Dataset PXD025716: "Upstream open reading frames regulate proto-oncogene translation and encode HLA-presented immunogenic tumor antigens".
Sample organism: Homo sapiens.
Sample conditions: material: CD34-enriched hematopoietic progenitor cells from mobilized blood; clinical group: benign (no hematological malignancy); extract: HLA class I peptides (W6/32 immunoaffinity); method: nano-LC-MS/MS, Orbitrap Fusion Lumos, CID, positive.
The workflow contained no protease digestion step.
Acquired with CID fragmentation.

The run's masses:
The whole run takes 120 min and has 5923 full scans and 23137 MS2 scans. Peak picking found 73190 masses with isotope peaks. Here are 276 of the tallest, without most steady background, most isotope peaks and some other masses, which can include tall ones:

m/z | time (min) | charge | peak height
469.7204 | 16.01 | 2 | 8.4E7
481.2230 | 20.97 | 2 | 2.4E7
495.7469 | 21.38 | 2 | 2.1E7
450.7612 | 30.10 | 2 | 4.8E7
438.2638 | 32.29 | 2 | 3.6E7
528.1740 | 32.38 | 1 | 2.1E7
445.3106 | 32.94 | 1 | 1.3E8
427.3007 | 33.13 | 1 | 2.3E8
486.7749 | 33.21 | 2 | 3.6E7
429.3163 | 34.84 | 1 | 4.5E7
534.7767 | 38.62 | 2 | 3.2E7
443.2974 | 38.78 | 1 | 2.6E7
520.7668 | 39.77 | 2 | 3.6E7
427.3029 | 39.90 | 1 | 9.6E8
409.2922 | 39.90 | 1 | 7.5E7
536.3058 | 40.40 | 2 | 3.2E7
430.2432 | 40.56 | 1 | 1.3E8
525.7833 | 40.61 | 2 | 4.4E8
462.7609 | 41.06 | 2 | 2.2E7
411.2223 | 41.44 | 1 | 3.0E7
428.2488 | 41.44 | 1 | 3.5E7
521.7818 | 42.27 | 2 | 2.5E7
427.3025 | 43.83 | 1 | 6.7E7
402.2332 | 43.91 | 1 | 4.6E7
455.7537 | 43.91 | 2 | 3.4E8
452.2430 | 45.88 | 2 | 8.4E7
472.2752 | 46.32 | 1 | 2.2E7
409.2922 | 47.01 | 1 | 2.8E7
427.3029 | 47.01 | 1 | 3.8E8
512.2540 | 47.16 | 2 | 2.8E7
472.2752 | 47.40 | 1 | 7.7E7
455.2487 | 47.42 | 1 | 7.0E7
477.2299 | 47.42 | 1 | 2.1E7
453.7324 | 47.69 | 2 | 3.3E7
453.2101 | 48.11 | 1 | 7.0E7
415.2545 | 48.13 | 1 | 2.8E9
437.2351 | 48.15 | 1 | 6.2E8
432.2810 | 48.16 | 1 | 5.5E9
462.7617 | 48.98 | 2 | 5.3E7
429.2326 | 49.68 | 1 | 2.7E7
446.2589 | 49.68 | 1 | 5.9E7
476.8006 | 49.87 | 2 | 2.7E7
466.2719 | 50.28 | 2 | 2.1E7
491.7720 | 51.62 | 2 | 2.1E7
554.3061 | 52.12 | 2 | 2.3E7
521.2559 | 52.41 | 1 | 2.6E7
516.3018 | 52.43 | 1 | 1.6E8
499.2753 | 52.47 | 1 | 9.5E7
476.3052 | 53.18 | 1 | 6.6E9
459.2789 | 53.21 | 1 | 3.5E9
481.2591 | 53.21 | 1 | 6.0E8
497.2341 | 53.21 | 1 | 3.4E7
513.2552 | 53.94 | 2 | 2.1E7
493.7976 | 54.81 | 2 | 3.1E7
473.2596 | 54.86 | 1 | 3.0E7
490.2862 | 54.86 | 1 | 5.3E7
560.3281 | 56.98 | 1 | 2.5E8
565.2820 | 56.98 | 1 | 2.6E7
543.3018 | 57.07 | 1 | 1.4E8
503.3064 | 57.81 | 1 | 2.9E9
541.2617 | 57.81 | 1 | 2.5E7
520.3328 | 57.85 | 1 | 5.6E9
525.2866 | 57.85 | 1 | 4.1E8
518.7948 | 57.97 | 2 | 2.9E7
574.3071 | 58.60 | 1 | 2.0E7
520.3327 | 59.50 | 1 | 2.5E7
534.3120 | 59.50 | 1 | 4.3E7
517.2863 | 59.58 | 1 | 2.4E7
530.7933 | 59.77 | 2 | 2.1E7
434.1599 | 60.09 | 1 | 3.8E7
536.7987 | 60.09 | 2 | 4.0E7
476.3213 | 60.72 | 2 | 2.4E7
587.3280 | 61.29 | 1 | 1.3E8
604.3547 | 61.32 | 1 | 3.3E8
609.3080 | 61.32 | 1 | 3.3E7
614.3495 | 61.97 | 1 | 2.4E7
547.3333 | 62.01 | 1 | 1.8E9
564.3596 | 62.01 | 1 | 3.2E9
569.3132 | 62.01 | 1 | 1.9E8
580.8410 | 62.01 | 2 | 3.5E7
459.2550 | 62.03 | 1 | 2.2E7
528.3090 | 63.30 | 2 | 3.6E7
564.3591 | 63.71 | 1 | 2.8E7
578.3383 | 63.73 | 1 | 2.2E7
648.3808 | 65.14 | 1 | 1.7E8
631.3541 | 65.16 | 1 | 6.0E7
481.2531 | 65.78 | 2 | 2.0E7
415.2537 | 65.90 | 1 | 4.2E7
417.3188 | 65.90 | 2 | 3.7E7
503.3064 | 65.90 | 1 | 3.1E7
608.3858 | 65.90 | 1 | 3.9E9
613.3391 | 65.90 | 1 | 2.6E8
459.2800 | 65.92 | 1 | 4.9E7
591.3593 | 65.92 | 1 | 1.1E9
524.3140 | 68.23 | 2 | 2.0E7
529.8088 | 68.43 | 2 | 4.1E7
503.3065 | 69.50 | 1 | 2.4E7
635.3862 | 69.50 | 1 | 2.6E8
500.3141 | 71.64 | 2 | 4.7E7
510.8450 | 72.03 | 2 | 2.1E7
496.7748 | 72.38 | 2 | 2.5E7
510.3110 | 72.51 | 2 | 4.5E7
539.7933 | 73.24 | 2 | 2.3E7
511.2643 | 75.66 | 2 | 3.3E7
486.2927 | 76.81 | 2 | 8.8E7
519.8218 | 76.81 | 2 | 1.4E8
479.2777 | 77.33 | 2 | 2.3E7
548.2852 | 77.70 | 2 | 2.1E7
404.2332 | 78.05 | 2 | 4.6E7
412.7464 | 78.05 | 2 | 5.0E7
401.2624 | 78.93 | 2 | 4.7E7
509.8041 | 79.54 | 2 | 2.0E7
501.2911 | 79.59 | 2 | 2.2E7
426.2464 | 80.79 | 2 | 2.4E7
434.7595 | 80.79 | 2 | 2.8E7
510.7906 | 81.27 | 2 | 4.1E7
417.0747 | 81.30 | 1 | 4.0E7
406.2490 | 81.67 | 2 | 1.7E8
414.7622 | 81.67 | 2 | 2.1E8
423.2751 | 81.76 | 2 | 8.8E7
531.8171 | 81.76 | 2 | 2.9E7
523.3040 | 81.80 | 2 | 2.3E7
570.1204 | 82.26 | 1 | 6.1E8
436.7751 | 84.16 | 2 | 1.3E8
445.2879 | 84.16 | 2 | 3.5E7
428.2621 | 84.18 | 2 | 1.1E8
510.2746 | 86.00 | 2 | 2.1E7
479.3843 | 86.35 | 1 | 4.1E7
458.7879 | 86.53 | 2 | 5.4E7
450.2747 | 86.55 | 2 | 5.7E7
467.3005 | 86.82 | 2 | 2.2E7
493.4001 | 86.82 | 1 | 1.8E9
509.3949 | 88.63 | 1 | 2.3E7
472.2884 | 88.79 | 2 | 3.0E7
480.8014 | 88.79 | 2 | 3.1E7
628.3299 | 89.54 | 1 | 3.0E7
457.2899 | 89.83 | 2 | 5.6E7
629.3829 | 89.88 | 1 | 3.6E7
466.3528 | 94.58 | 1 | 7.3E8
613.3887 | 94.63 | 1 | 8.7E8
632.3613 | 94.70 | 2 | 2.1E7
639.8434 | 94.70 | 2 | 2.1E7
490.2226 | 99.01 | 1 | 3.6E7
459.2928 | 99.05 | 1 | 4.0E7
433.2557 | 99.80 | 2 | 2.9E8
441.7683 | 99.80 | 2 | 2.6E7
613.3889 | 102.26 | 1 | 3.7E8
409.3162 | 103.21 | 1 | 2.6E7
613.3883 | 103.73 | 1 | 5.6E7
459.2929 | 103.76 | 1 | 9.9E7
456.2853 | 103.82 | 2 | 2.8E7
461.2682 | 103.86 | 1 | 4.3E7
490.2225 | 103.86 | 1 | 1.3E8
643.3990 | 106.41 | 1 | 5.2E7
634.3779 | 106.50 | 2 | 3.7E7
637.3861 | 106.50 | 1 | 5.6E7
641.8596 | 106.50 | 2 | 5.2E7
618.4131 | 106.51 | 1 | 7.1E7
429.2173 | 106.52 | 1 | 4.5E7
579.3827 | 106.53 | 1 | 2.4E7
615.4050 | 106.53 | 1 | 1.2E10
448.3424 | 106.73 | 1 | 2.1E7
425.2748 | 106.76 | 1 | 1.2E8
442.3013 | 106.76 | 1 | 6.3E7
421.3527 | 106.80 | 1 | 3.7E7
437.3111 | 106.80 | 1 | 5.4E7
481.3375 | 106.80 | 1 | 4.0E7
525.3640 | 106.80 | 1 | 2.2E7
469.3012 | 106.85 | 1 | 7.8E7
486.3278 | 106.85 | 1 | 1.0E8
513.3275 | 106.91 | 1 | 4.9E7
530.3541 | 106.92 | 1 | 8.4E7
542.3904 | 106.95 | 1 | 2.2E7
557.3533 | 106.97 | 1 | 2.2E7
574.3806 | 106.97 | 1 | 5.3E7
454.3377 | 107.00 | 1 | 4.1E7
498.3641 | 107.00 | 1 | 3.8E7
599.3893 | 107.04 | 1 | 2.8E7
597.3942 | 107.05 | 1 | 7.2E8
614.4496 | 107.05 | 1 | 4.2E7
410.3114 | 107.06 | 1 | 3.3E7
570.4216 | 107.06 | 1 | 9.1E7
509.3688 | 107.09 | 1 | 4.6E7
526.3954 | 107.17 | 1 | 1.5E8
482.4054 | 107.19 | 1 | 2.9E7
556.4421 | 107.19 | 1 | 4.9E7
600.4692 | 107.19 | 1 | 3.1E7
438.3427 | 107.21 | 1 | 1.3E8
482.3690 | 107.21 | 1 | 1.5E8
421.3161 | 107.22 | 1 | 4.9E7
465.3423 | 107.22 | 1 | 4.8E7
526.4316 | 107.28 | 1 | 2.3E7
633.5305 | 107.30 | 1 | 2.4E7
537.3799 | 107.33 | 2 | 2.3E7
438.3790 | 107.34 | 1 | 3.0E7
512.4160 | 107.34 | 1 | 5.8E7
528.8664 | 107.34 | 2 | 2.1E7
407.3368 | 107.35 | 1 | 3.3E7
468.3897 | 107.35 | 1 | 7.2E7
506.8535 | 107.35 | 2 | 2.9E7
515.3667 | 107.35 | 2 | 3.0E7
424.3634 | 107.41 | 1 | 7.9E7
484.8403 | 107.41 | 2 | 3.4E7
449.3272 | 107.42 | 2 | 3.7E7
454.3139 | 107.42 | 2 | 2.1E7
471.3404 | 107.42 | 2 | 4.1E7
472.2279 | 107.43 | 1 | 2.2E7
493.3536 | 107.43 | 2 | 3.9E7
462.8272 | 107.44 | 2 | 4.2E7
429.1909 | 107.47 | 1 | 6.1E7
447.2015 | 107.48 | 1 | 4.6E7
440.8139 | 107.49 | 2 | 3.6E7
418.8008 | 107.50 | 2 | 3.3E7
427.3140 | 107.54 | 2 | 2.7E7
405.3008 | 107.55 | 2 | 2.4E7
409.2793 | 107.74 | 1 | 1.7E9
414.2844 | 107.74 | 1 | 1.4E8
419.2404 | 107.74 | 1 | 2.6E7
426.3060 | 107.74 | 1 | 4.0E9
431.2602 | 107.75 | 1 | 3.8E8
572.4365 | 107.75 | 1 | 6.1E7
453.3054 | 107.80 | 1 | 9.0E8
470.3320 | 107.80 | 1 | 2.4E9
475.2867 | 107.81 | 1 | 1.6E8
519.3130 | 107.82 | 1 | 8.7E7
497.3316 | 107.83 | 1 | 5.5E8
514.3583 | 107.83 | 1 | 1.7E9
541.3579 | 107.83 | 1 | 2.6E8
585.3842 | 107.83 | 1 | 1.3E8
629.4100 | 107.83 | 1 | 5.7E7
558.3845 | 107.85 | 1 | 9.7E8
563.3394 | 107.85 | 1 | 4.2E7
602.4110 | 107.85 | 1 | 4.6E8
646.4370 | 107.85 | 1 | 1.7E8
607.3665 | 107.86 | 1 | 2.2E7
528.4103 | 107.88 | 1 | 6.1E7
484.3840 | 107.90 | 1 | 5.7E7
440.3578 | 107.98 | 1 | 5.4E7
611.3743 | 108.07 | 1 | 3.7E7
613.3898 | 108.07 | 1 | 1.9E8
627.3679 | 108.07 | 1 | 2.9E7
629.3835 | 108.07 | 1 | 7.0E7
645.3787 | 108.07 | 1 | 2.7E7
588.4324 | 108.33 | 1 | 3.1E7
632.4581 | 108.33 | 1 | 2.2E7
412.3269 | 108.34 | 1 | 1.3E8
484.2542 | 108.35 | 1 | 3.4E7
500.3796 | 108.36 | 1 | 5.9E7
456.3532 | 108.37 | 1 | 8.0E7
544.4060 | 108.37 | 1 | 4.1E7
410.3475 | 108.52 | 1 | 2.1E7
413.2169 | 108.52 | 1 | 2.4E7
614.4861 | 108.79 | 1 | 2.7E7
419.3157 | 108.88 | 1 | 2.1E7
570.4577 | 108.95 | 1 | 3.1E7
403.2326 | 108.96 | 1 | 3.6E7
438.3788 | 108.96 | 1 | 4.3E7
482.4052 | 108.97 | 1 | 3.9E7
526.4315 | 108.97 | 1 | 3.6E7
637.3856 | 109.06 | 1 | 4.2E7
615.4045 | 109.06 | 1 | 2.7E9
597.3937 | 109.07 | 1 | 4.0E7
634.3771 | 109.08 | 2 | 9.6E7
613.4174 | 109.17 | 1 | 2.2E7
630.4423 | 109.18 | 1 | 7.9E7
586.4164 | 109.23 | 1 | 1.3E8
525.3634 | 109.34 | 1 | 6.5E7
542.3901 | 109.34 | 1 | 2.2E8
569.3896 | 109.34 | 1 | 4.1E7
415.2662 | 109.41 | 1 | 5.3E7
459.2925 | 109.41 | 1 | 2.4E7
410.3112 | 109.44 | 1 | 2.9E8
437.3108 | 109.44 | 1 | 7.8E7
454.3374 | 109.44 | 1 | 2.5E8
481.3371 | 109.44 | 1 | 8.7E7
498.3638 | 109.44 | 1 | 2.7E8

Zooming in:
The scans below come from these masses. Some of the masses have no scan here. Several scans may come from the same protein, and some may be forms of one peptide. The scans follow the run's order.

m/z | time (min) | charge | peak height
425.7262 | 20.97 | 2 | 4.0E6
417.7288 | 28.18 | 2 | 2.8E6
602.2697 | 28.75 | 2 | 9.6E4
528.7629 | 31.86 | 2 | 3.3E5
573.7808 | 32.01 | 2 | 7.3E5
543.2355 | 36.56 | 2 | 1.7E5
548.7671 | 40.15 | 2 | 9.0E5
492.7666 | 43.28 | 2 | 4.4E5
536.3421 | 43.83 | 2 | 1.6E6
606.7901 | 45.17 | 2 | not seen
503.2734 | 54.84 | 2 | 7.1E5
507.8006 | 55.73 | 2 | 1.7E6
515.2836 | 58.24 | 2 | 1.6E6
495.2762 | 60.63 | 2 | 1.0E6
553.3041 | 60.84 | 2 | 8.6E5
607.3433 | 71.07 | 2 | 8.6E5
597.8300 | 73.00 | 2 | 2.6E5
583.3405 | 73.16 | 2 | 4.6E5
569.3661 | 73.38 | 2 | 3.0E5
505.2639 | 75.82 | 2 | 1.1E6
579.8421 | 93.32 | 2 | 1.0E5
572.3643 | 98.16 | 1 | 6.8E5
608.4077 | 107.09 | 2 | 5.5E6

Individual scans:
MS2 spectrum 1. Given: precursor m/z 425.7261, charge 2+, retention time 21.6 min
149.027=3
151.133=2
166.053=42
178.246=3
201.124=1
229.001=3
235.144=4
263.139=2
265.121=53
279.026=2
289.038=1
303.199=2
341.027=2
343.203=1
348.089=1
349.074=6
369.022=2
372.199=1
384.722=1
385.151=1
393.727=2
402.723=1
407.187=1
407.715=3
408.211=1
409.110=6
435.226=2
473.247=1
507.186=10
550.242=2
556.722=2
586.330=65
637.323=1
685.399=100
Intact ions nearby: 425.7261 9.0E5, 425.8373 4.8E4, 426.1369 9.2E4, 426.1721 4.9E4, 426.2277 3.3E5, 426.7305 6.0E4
Match: GRTTGIVM[Oxidation] [0.99]
From: Actin, cytoplasmic 1 (ACTB, P60709) (or a close relative)
Peak labels:
m/z 166.053: y1+
m/z 201.124: y2-CH4SO+
m/z 265.121: y2+
m/z 343.203: b7++
m/z 393.727: parent-CH4SO++
m/z 435.226: y4+
m/z 473.247: b5+
m/z 586.330: b6+
m/z 637.323: y6+
m/z 685.399: b7+

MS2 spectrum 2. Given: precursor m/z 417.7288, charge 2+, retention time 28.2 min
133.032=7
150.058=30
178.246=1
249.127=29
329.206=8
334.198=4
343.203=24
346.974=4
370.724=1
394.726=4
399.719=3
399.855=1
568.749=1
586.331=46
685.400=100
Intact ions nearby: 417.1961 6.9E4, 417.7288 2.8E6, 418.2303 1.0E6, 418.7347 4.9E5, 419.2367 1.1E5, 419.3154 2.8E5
Compared with scan 1, this peptide measures about 15.99 Da lighter. Shared peaks include scan 1's b6+, b7+ and b7++. Moved by the same mass: scan 1's y1+ to 150.058, y2+ to 249.127.
Match: GRTTGIVM [0.90]
From: Actin, cytoplasmic 1 (ACTB, P60709) (or a close relative)
Peak labels:
m/z 150.058: y1+
m/z 249.127: y2+
m/z 334.198: b7-H2O++
m/z 343.203: b7++
m/z 586.331: b6+
m/z 685.400: b7+

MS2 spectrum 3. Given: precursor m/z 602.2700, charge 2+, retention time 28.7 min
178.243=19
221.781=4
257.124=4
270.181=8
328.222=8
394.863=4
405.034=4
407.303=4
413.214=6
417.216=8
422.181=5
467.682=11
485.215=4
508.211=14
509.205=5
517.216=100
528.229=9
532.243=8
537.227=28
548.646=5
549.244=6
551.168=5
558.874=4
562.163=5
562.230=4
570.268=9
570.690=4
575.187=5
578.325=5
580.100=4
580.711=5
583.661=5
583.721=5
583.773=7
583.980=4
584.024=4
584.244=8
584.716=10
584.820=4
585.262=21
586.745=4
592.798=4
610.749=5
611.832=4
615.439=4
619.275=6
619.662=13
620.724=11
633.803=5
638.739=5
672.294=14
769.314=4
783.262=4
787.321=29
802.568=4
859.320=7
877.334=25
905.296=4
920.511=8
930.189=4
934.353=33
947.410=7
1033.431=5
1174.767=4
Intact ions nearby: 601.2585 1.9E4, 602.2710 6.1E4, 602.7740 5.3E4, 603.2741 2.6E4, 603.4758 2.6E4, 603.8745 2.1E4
Match: GIVM[Oxidation]DSGDGVTH [0.99]
From: Actin, cytoplasmic 1 (ACTB, P60709) (or a close relative)
Peak labels:
m/z 257.124: y2+
m/z 270.181: b3+
m/z 413.214: y4+
m/z 417.216: b4+
m/z 467.682: y9++
m/z 485.215: y10-CH4SO++
m/z 508.211: y10-H2O++
m/z 517.216: y10++
m/z 532.243: b5+
m/z 570.268: parent-CH4SO++
m/z 585.262: y6+
m/z 619.275: b6+
m/z 672.294: y7+
m/z 769.314: y8-H2O+
m/z 787.321: y8+
m/z 934.353: y9+
m/z 947.410: b10+
m/z 1033.431: y10+

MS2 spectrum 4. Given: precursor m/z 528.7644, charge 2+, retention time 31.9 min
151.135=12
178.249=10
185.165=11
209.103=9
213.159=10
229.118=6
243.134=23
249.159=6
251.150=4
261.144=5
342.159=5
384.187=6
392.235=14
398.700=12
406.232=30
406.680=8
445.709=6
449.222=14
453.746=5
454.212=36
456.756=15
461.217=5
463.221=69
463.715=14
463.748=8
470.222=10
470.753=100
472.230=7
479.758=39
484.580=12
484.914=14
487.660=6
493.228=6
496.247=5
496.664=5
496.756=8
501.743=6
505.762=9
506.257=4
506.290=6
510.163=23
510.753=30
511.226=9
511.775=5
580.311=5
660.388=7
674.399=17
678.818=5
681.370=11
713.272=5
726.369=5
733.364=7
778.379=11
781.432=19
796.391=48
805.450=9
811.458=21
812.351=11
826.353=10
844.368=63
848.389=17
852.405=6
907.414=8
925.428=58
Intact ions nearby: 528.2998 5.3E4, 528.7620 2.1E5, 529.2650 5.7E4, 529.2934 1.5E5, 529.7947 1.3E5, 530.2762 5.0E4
Match: VLTEHSEEL [0.99]
From: Rho guanine nucleotide exchange factor 7 (ARHGEF7, Q14155)
Peak labels:
m/z 185.165: a2+
m/z 213.159: b2+
m/z 243.134: y2-H2O+
m/z 261.144: y2+
m/z 398.700: b7++
m/z 454.212: b8-H2O++
m/z 463.221: b8++
m/z 470.222: y8-H2O++
m/z 580.311: b5+
m/z 778.379: b7-H2O+
m/z 796.391: b7+
m/z 826.353: y7-H2O+
m/z 844.368: y7+
m/z 907.414: b8-H2O+
m/z 925.428: b8+
Looks chimeric with: YLGRLAHEV, charge 2, m/z 529.29; its peaks: y3+ 384.187, b6+ 674.399, y7+ 781.432, b7+ 811.458

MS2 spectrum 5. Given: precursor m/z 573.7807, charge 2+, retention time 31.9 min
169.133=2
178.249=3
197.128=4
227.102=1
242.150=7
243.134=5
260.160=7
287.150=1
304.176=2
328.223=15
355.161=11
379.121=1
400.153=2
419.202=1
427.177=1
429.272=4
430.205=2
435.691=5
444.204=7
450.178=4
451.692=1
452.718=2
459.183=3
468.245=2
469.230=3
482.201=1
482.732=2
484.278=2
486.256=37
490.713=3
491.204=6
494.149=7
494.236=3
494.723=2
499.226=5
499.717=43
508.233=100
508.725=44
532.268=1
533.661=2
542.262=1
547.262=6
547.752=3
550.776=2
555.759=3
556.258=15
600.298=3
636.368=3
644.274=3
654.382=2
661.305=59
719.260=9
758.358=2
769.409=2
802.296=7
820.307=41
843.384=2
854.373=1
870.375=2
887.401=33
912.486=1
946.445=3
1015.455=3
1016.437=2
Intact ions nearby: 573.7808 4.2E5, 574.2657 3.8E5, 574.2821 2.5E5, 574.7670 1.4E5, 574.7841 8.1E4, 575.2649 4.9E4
Match: FRDQNPEQL [0.99]
From: Protein timeless homolog (TIMELESS, Q9UNS1)
Peak labels:
m/z 227.102: internal PE
m/z 242.150: y2-H2O+
m/z 243.134: y2-NH3+
m/z 260.160: y2+
m/z 287.150: b2-NH3+
m/z 304.176: b2+
m/z 355.161: internal PEQ
m/z 419.202: b3+
m/z 435.691: b7-NH3++
m/z 444.204: b7++
m/z 468.245: y4-H2O+
m/z 469.230: y4-NH3+
m/z 486.256: y4+
m/z 499.226: b8-H2O++
m/z 499.717: b8-NH3++
m/z 508.233: b8++
m/z 547.262: b4+
m/z 600.298: y5+
m/z 644.274: b5-NH3+
m/z 661.305: b5+
m/z 758.358: b6+
m/z 843.384: y7+
m/z 870.375: b7-NH3+
m/z 887.401: b7+
m/z 1015.455: b8+

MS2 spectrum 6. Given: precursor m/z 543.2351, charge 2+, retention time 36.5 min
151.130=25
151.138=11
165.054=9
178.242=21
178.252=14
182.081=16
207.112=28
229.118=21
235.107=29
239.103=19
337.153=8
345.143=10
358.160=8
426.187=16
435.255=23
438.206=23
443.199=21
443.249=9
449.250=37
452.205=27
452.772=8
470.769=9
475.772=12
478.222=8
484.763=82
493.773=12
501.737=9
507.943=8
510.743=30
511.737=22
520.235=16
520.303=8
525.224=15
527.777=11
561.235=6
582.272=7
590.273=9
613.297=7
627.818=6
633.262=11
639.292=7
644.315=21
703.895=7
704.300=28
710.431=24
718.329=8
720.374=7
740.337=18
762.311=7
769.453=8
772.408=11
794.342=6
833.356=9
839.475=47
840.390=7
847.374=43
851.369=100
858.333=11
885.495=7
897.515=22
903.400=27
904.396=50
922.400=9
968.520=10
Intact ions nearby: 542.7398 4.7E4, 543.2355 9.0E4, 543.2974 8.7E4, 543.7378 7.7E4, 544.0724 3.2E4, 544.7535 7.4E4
Match: YAFAHQEGY [0.90]
From: Probable phospholipid-transporting ATPase IM (ATP8B4, Q8TF62)
Peak labels:
m/z 182.081: y1+
m/z 207.112: a2+
m/z 235.107: b2+
m/z 239.103: y2+
m/z 426.187: y7++
m/z 590.273: b5+
m/z 633.262: y5+
m/z 704.300: y6+
m/z 718.329: b6+
m/z 833.356: y7-H2O+
m/z 847.374: b7+
m/z 851.369: y7+
m/z 904.396: b8+
m/z 922.400: y8+
Looks chimeric with: M[Oxidation]PSHLGTYY, charge 2, m/z 542.74; its peaks: y2+ 345.143, b5+ 582.272, b6+ 639.292, b7+ 740.337, y7+ 840.390, b8+ 903.400

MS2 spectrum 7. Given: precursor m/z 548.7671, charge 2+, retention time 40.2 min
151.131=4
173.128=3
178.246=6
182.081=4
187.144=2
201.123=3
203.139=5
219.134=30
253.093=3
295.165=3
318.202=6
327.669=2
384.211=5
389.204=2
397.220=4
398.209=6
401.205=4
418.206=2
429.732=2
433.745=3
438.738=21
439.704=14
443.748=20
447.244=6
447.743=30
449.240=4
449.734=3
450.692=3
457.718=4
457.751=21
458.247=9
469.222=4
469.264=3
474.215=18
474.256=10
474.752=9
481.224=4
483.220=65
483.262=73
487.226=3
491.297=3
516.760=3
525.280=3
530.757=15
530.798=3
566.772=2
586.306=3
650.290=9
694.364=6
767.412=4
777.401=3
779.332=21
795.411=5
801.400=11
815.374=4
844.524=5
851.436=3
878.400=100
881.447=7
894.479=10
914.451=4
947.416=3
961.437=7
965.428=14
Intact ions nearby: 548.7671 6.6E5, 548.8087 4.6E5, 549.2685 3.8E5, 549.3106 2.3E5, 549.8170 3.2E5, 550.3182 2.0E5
Match: NRESYEVSL [0.99]
From: OCIA domain-containing protein 1 (OCIAD1, Q9NX40)
Peak labels:
m/z 201.123: y2-H2O+
m/z 219.134: y2+
m/z 318.202: y3+
m/z 439.704: b7++
m/z 447.244: y4+
m/z 474.215: b8-H2O++
m/z 483.220: b8++
m/z 487.226: b4+
m/z 650.290: b5+
m/z 779.332: b6+
m/z 878.400: b7+
m/z 947.416: b8-H2O+
m/z 965.428: b8+
Looks chimeric with: DHARTITVAL, charge 2, m/z 548.81; its peaks: y2+ 203.139, b2+ 253.093, b6+ 694.364, b7+ 795.411, y8+ 844.524, b8+ 894.479

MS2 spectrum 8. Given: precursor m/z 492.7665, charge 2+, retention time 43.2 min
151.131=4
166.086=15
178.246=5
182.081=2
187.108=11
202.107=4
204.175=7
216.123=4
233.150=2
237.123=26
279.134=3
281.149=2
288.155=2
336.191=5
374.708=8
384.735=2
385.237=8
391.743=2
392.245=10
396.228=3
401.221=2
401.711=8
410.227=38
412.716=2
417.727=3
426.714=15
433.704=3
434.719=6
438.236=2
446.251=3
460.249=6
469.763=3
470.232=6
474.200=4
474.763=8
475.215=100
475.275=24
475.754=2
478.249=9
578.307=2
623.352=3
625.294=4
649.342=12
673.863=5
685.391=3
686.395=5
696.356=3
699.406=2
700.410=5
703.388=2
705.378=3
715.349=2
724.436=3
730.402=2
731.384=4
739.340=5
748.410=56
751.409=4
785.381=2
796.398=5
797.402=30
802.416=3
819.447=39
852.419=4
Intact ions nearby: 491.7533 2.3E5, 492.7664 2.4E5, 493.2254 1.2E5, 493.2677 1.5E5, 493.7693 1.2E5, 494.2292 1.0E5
Match: QHLQAAVAF [0.99]
From: U3 small nucleolar ribonucleoprotein protein IMP3 (IMP3, Q9NV31)
Peak labels:
m/z 166.086: y1+
m/z 237.123: y2+
m/z 336.191: y3+
m/z 374.708: b7++
m/z 401.221: b8-H2O++
m/z 401.711: b8-NH3++
m/z 410.227: b8++
m/z 578.307: b5+
m/z 649.342: b6+
m/z 730.402: b7-H2O+
m/z 731.384: b7-NH3+
m/z 748.410: b7+
m/z 802.416: b8-NH3+
m/z 819.447: b8+

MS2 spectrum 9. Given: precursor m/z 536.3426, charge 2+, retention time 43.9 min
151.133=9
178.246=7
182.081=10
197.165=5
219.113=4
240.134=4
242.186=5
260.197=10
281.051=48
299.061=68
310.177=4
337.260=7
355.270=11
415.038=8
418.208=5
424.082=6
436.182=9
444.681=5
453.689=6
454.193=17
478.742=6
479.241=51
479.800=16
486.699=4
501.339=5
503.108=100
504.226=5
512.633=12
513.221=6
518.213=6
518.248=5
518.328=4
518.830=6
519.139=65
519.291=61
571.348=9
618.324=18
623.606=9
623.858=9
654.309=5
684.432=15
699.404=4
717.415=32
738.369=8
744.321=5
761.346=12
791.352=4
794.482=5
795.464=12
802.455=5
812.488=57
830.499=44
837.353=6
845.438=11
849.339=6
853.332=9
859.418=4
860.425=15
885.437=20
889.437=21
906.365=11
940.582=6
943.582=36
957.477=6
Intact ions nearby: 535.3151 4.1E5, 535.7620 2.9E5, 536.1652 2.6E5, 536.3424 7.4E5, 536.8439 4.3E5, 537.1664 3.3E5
Match: KLISELQKL [0.99]
From: Telomere-associated protein RIF1 (RIF1, Q5UIP0)
Peak labels:
m/z 242.186: b2+
m/z 260.197: y2+
m/z 337.260: b3-H2O+
m/z 355.270: b3+
m/z 501.339: y4+
m/z 571.348: b5+
m/z 684.432: b6+
m/z 699.404: y6-H2O+
m/z 717.415: y6+
m/z 794.482: b7-H2O+
m/z 795.464: b7-NH3+
m/z 812.488: b7+
m/z 830.499: y7+
m/z 940.582: b8+
m/z 943.582: y8+
Looks chimeric with: NAFEVAEKY, charge 2, m/z 535.76; its peaks: y1+ 182.081, y2+ 310.177, y6+ 738.369, b7+ 761.346, y7+ 885.437, b8+ 889.437

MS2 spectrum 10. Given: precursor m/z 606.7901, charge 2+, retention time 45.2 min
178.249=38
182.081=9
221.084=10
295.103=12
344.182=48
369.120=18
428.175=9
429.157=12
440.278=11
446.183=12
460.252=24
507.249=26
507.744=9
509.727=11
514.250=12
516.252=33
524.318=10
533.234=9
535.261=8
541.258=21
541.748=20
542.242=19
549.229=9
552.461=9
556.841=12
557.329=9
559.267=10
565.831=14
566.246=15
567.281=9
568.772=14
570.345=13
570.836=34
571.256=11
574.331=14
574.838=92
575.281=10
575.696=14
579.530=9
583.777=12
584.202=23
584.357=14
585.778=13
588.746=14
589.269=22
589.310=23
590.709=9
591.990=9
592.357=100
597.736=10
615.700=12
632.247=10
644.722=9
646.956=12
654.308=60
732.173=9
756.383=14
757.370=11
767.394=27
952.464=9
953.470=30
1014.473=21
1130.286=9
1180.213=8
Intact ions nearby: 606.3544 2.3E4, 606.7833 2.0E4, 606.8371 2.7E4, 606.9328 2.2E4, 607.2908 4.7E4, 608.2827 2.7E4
Match: QMWISKQEY [0.99]
From: Actin, cytoplasmic 1 (ACTB, P60709) (or a close relative)
Peak labels:
m/z 182.081: y1+
m/z 428.175: b3-H2O+
m/z 429.157: b3-NH3+
m/z 446.183: b3+
m/z 507.249: b8-H2O++
m/z 507.744: b8-NH3++
m/z 516.252: b8++
m/z 541.258: b4-H2O+
m/z 542.242: b4-NH3+
m/z 559.267: b4+
m/z 567.281: y4+
m/z 654.308: y5+
m/z 756.383: b6-H2O+
m/z 757.370: b6-NH3+
m/z 767.394: y6+
m/z 953.470: y7+
m/z 1014.473: b8-NH3+

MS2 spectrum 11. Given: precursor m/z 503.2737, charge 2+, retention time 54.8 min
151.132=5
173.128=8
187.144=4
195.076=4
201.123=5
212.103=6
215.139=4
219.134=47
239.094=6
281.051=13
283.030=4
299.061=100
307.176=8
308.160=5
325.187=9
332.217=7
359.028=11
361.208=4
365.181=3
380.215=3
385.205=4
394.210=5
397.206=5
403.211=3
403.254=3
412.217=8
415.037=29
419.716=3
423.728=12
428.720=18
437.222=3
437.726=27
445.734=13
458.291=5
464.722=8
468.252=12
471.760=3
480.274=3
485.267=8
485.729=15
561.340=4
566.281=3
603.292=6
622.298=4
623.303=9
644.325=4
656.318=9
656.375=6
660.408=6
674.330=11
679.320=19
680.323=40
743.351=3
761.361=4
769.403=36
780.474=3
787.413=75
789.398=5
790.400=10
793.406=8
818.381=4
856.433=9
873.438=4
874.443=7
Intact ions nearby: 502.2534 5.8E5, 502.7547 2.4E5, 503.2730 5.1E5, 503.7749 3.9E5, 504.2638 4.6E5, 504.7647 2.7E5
Match: AKSQGMALSL [0.65] or ERM[Oxidation]GLAISL [0.15]
More than one sequence is compatible with the scan.
Peak labels (first sequence):
m/z 201.123: y2-H2O+
m/z 219.134: y2+
m/z 332.217: y3+
m/z 385.205: b8-H2O++
m/z 394.210: b8++
m/z 403.254: y4+
m/z 428.720: b9-H2O++
m/z 437.726: b9++
m/z 603.292: b6+
m/z 656.318: b7-H2O+
m/z 674.330: b7+
m/z 769.403: b8-H2O+
m/z 787.413: b8+
m/z 856.433: b9-H2O+
m/z 874.443: b9+

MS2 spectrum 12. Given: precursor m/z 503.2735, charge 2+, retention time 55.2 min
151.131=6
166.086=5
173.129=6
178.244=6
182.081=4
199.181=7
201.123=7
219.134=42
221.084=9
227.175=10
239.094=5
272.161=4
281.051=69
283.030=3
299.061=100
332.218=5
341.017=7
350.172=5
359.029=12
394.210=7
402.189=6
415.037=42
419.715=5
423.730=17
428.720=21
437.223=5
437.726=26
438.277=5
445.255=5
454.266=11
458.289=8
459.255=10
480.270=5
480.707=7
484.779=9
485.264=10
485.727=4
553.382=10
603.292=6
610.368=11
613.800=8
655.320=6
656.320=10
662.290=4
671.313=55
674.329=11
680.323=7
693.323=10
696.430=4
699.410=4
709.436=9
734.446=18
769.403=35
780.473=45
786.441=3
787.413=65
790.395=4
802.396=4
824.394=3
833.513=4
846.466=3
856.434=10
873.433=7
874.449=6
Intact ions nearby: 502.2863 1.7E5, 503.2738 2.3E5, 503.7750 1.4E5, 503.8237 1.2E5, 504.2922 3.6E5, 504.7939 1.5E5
Match: ERM[Oxidation]GLAISL [0.99]
From: ATP-dependent RNA helicase DDX1 (DDX1, Q92499)
Peak labels:
m/z 201.123: y2-H2O+
m/z 219.134: y2+
m/z 272.161: internal AIS
m/z 332.218: y3+
m/z 394.210: b7++
m/z 428.720: b8-H2O++
m/z 437.726: b8++
m/z 603.292: b5+
m/z 656.320: b6-H2O+
m/z 674.329: b6+
m/z 769.403: b7-H2O+
m/z 787.413: b7+
m/z 856.434: b8-H2O+
m/z 874.449: b8+

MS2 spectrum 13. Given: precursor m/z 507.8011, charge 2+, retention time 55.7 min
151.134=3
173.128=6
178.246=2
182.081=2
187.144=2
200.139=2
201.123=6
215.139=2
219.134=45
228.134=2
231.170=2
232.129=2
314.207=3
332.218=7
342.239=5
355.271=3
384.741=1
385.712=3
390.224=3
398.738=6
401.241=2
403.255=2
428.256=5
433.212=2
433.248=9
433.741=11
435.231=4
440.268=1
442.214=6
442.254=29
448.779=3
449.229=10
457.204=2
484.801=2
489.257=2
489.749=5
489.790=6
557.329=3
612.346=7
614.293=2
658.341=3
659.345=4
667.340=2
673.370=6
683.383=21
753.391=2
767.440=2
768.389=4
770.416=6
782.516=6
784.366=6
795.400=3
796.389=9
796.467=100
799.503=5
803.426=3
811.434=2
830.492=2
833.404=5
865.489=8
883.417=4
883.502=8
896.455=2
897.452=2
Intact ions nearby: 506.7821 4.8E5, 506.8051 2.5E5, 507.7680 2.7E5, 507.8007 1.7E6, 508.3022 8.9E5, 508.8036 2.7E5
Match: IRDNLAISL [0.99]
From: Ral GTPase-activating protein subunit alpha-2 (RALGAPA2, Q2PPJ7)
Peak labels:
m/z 200.139: internal NL-CO
m/z 201.123: y2-H2O+
m/z 219.134: y2+
m/z 228.134: internal NL
m/z 314.207: y3-H2O+
m/z 332.218: y3+
m/z 390.224: b7-NH3++
m/z 398.738: b7++
m/z 403.255: y4+
m/z 433.248: b8-H2O++
m/z 433.741: b8-NH3++
m/z 442.254: b8++
m/z 612.346: b5+
m/z 683.383: b6+
m/z 796.467: b7+
m/z 865.489: b8-H2O+
m/z 883.502: b8+

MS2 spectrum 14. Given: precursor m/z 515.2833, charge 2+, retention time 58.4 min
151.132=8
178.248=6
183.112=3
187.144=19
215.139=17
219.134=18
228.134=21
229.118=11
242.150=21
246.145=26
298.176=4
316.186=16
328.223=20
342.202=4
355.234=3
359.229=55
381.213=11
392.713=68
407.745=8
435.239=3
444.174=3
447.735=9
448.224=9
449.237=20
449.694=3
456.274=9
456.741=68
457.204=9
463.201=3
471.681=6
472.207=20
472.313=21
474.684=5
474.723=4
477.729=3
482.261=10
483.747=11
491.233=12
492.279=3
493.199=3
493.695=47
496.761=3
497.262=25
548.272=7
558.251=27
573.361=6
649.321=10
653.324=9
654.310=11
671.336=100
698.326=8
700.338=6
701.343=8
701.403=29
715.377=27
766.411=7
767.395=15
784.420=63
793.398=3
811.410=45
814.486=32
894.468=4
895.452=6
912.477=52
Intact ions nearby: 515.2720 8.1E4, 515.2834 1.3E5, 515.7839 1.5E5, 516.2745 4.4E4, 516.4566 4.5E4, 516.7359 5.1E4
Match: VQNDTLLQV [0.95]
From: Histone H1.10 (H1-10, Q92522)
Peak labels:
m/z 228.134: b2+
m/z 229.118: y2-NH3+
m/z 246.145: y2+
m/z 328.223: internal TLL
m/z 342.202: y3-NH3+
m/z 355.234: internal LLQ
m/z 359.229: y3+
m/z 457.204: b4+
m/z 472.313: y4+
m/z 558.251: b5+
m/z 573.361: y5+
m/z 653.324: b6-H2O+
m/z 654.310: b6-NH3+
m/z 671.336: b6+
m/z 766.411: b7-H2O+
m/z 767.395: b7-NH3+
m/z 784.420: b7+
m/z 894.468: b8-H2O+
m/z 895.452: b8-NH3+
m/z 912.477: b8+

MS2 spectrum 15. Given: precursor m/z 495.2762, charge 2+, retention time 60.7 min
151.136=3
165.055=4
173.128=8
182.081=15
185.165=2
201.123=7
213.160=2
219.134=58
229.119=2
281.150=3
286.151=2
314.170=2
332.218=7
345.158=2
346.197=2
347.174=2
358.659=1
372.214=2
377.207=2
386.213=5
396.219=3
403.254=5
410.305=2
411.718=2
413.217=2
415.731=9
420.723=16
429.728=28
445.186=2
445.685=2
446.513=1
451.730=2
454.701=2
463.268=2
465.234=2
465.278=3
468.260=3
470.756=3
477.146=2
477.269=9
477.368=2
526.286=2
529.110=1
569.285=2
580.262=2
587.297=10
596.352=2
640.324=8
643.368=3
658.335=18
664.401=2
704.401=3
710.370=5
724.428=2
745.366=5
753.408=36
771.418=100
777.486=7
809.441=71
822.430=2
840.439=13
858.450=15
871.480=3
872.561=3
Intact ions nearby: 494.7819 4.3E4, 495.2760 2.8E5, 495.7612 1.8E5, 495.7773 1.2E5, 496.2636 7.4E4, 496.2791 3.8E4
Relative to scan 12, this peptide measures about 15.99 Da lighter. Recurring here: that scan's y2+ and y3+. Moved by the same mass, divided by the ion's charge: that scan's b5+ to 587.297, b6+ to 658.335, b7+ to 771.418, b7++ to 386.213, b8+ to 858.450.
Match: ERMGLAISL [0.99]
From: ATP-dependent RNA helicase DDX1 (DDX1, Q92499)
Peak labels:
m/z 201.123: y2-H2O+
m/z 219.134: y2+
m/z 286.151: b2+
m/z 332.218: y3+
m/z 377.207: b7-H2O++
m/z 386.213: b7++
m/z 403.254: y4+
m/z 420.723: b8-H2O++
m/z 429.728: b8++
m/z 569.285: b5-H2O+
m/z 587.297: b5+
m/z 640.324: b6-H2O+
m/z 658.335: b6+
m/z 704.401: y7+
m/z 753.408: b7-H2O+
m/z 771.418: b7+
m/z 840.439: b8-H2O+
m/z 858.450: b8+
Looks chimeric with: TPLVDPSVY, charge 2, m/z 495.76; its peaks: y1+ 182.081, y2+ 281.150, y4+ 465.234, b5+ 526.286, y5+ 580.262, b7+ 710.370, b8+ 809.441

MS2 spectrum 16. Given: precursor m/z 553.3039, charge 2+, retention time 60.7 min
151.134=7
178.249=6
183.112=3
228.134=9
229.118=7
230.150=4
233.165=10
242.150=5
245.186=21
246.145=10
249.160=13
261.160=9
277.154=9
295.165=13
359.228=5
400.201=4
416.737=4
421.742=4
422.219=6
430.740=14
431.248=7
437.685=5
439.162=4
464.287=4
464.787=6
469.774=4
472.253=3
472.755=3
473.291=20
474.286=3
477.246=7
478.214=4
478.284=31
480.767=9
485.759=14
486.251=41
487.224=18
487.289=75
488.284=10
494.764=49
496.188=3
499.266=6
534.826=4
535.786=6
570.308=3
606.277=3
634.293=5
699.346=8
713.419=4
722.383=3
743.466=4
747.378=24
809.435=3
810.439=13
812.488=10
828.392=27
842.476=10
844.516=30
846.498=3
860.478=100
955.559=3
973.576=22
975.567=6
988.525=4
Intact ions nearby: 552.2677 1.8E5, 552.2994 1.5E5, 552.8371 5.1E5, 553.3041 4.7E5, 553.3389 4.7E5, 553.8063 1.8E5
Match: TRDFNLLQV [0.98]
From: Cytokine-like protein 1 (CYTL1, Q9NRR1)
Peak labels:
m/z 228.134: y2-H2O+
m/z 229.118: y2-NH3+
m/z 246.145: y2+
m/z 359.228: y3+
m/z 422.219: b7-NH3++
m/z 485.759: b8-H2O++
m/z 486.251: b8-NH3++
m/z 488.284: internal FNLL
m/z 494.764: b8++
m/z 634.293: b5+
m/z 747.378: b6+
m/z 988.525: b8+

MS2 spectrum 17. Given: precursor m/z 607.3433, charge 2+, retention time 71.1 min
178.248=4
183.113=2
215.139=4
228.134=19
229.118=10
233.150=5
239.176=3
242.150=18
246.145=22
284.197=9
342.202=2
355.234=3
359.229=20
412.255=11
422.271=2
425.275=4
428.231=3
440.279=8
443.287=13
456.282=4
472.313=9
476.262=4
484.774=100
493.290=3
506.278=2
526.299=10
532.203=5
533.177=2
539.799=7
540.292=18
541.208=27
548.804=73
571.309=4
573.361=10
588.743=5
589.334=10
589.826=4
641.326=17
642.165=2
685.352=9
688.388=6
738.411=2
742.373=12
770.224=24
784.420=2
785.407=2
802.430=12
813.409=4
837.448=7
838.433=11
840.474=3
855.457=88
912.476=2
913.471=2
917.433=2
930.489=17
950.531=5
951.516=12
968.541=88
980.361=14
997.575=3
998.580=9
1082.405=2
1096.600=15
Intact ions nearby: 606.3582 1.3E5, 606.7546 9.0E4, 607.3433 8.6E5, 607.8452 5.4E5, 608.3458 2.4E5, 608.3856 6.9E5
Compared with scan 14, this peptide measures about 184.12 Da heavier. Recurring here: scan 14's y2+, y3+, y4+ and y5+. Shifted by that mass: that scan's b2+ to 412.255 (b4+ here), b4+ to 641.326 (b6+ here), b5+ to 742.373 (b7+ here), b6+ to 855.457 (b8+ here), b7+ to 968.541 (b9+ here).
Match: ALVQNDTLLQV [0.99]
From: Histone H1.10 (H1-10, Q92522)
Peak labels:
m/z 215.139: internal TL
m/z 228.134: y2-H2O+
m/z 229.118: y2-NH3+
m/z 242.150: internal LQ
m/z 246.145: y2+
m/z 284.197: b3+
m/z 342.202: y3-NH3+
m/z 355.234: internal LLQ
m/z 359.229: y3+
m/z 412.255: b4+
m/z 456.282: internal TLLQ
m/z 472.313: y4+
m/z 526.299: b5+
m/z 573.361: y5+
m/z 641.326: b6+
m/z 688.388: y6+
m/z 742.373: b7+
m/z 784.420: y7-H2O+
m/z 785.407: y7-NH3+
m/z 802.430: y7+
m/z 837.448: b8-H2O+
m/z 838.433: b8-NH3+
m/z 855.457: b8+
m/z 912.476: y8-H2O+
m/z 913.471: y8-NH3+
m/z 930.489: y8+
m/z 950.531: b9-H2O+
m/z 951.516: b9-NH3+
m/z 968.541: b9+
m/z 1096.600: b10+

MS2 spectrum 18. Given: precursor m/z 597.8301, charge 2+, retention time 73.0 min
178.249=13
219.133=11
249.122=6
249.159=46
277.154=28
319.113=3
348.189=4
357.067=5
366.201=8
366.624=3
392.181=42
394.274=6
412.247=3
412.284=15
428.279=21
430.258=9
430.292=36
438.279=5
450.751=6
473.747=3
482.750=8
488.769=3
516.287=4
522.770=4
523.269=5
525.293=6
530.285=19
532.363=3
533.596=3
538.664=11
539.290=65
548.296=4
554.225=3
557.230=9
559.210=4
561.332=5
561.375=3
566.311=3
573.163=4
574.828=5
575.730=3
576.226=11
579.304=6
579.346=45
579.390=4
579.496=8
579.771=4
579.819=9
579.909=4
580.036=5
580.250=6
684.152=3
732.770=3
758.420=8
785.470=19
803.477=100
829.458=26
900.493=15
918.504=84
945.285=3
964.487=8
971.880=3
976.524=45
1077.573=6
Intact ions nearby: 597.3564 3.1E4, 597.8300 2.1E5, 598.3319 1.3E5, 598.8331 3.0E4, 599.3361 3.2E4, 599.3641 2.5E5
Match: YLDPRLAFTV [0.99]
From: WW domain-containing oxidoreductase (WWOX, Q9NZC7)
Peak labels:
m/z 219.133: y2+
m/z 249.122: internal FT
m/z 249.159: a2+
m/z 277.154: b2+
m/z 348.189: y3-H2O+
m/z 366.201: y3+
m/z 392.181: b3+
m/z 438.279: internal PRLA
m/z 450.751: y8-H2O++
m/z 488.769: b8++
m/z 530.285: b9-H2O++
m/z 539.290: b9++
m/z 758.420: b6+
m/z 785.470: y7-H2O+
m/z 803.477: y7+
m/z 829.458: b7+
m/z 900.493: y8-H2O+
m/z 918.504: y8+
m/z 976.524: b8+
m/z 1077.573: b9+

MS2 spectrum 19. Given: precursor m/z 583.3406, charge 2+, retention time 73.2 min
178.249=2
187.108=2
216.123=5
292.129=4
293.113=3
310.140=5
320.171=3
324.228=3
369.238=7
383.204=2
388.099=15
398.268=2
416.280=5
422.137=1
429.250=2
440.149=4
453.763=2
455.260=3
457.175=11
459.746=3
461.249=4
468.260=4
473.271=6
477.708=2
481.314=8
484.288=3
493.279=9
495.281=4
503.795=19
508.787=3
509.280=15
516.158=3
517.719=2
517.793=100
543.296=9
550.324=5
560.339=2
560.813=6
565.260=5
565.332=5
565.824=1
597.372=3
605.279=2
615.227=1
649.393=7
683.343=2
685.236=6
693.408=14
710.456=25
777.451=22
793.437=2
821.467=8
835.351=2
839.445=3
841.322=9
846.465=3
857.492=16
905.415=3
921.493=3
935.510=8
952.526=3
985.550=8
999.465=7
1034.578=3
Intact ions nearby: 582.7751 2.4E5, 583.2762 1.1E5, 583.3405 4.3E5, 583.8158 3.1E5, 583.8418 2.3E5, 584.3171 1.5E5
Match: YRFLIQNVL [0.99]
From: Isoleucine--tRNA ligase, cytoplasmic (IARS1, P41252)
Peak labels:
m/z 320.171: b2+
m/z 455.260: y4-H2O+
m/z 459.746: b7-NH3++
m/z 468.260: b7++
m/z 473.271: y4+
m/z 508.787: b8-H2O++
m/z 509.280: b8-NH3++
m/z 517.793: b8++
m/z 693.408: b5+
m/z 821.467: b6+
m/z 935.510: b7+
m/z 1034.578: b8+
Looks chimeric with: DVIRLIM[Oxidation]QY, charge 2, m/z 583.82; its peaks: y2+ 310.140, y3+ 457.175, b4+ 484.288, b5+ 597.372, y5+ 683.343, b6+ 710.456, y6+ 839.445, b7+ 857.492, y7+ 952.526, b8+ 985.550

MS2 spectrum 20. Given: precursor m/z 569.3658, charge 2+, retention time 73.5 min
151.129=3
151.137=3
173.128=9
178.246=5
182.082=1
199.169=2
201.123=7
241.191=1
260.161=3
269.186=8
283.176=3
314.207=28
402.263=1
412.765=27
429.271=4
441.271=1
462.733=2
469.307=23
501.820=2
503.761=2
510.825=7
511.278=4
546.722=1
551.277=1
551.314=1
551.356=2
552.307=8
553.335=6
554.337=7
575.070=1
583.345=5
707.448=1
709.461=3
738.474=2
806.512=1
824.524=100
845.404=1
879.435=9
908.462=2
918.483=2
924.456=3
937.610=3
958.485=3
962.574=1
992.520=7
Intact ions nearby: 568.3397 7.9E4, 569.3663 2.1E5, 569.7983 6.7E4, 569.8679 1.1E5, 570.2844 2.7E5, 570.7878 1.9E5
Match: SLLPGKLPTLV [0.99]
From: WASH complex subunit 2A (WASHC2A, Q641Q2)
Peak labels:
m/z 173.128: a2+
m/z 201.123: b2+
m/z 283.176: internal PGK
m/z 314.207: b3+
m/z 412.765: y8++
m/z 429.271: y4+
m/z 469.307: y9++
m/z 501.820: b10-H2O++
m/z 510.825: b10++
m/z 709.461: b7+
m/z 806.512: b8+
m/z 824.524: y8+
m/z 937.610: y9+

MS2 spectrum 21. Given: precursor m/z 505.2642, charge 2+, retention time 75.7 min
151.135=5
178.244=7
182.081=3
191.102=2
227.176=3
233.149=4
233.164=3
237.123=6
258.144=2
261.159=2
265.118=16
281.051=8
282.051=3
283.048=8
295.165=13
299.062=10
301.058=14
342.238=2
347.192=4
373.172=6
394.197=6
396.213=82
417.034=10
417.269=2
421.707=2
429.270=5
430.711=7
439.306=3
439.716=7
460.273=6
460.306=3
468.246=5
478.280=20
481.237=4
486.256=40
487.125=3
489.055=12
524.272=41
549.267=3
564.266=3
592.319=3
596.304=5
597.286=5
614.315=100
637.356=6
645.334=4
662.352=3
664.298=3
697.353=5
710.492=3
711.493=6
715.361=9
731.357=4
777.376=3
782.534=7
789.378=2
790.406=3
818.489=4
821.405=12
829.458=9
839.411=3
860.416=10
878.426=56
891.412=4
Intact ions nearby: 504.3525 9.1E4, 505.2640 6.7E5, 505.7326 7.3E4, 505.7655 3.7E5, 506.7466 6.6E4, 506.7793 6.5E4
Match: GLSDLQTYL [0.99]
From: Probable ATP-dependent RNA helicase DDX60-like (DDX60L, Q5H9U9)
Peak labels:
m/z 237.123: internal TY-CO
m/z 258.144: b3+
m/z 265.118: internal TY
m/z 295.165: y2+
m/z 373.172: b4+
m/z 396.213: y3+
m/z 468.246: b5-H2O+
m/z 486.256: b5+
m/z 524.272: y4+
m/z 596.304: b6-H2O+
m/z 597.286: b6-NH3+
m/z 614.315: b6+
m/z 637.356: y5+
m/z 697.353: b7-H2O+
m/z 715.361: b7+
m/z 821.405: y7-H2O+
m/z 839.411: y7+
m/z 860.416: b8-H2O+
m/z 878.426: b8+

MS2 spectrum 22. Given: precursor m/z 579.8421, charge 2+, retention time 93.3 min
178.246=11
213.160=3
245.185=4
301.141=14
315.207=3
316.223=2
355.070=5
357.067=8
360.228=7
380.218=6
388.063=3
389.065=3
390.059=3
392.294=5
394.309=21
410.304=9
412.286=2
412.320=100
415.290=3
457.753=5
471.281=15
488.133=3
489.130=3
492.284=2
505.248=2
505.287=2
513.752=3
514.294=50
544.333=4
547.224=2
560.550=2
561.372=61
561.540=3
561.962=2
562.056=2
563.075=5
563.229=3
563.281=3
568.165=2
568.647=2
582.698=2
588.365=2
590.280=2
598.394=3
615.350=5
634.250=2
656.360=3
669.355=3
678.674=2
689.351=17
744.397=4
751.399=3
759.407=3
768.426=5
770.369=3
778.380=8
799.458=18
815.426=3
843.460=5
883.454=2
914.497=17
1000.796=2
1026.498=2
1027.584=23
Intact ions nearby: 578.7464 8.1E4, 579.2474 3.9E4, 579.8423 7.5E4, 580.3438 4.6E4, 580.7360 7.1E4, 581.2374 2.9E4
Match: VLFPSAEVALL [0.99]
From: Bridge-like lipid transfer protein family member 3A (BLTP3A, Q6BDS2)
Peak labels:
m/z 213.160: b2+
m/z 245.185: y2+
m/z 316.223: y3+
m/z 360.228: b3+
m/z 415.290: y4+
m/z 544.333: y5+
m/z 615.350: b6+
m/z 744.397: b7+
m/z 799.458: y8+
m/z 843.460: b8+
m/z 914.497: b9+
m/z 1027.584: b10+

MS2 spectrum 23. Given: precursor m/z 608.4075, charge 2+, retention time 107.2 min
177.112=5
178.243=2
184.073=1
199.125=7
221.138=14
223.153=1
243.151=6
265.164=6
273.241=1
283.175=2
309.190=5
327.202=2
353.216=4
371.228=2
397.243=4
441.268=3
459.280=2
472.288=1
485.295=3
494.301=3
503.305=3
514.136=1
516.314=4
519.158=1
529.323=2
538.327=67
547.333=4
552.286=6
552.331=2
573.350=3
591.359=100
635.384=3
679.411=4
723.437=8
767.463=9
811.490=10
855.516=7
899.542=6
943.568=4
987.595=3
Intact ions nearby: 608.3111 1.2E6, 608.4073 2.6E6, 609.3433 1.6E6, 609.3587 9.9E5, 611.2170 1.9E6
Match: no peptide assigned

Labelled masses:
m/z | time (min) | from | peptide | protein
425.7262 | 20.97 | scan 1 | GRTTGIVM[Oxidation] | ACTB (or a close relative)
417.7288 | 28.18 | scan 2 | GRTTGIVM | ACTB (or a close relative)
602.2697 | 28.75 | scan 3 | GIVM[Oxidation]DSGDGVTH | ACTB (or a close relative)
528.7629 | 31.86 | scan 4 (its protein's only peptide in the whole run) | VLTEHSEEL | ARHGEF7 (rests on one peptide)
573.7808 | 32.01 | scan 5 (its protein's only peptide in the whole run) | FRDQNPEQL | TIMELESS (rests on one peptide)
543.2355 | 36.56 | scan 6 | YAFAHQEGY | ATP8B4
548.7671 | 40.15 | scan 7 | NRESYEVSL | OCIAD1
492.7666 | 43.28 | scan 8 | QHLQAAVAF | IMP3
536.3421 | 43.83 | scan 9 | KLISELQKL | RIF1
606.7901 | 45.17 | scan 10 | QMWISKQEY | ACTB (or a close relative)
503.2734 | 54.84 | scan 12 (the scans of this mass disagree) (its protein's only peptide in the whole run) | ERM[Oxidation]GLAISL | DDX1 (rests on one peptide)
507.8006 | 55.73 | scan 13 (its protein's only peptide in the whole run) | IRDNLAISL | RALGAPA2 (rests on one peptide)
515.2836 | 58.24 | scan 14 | VQNDTLLQV | H1-10
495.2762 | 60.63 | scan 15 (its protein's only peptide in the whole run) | ERMGLAISL | DDX1 (rests on one peptide)
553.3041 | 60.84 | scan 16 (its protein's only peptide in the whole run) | TRDFNLLQV | CYTL1 (rests on one peptide)
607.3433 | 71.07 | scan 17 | ALVQNDTLLQV | H1-10
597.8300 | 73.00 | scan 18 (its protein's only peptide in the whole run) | YLDPRLAFTV | WWOX (rests on one peptide)
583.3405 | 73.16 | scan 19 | YRFLIQNVL | IARS1
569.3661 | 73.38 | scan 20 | SLLPGKLPTLV | WASHC2A
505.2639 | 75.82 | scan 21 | GLSDLQTYL | DDX60L
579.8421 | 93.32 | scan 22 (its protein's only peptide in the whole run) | VLFPSAEVALL | BLTP3A (rests on one peptide)
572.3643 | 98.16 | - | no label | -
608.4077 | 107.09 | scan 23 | likely an ethoxylated polymer, one of a series 44.026 Da apart in neutral mass | -

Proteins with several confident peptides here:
- Scans 1, 2, 3 and 10: 3 peptides of Actin, cytoplasmic 1 (ACTB, P60709). These scans cover residues 146-161 and 354-362 of its 375 residues. Each could also come from a close relative.
- Scans 14 and 17: 2 peptides of Histone H1.10 (H1-10, Q92522). These scans cover residues 95-105 of its 213 residues.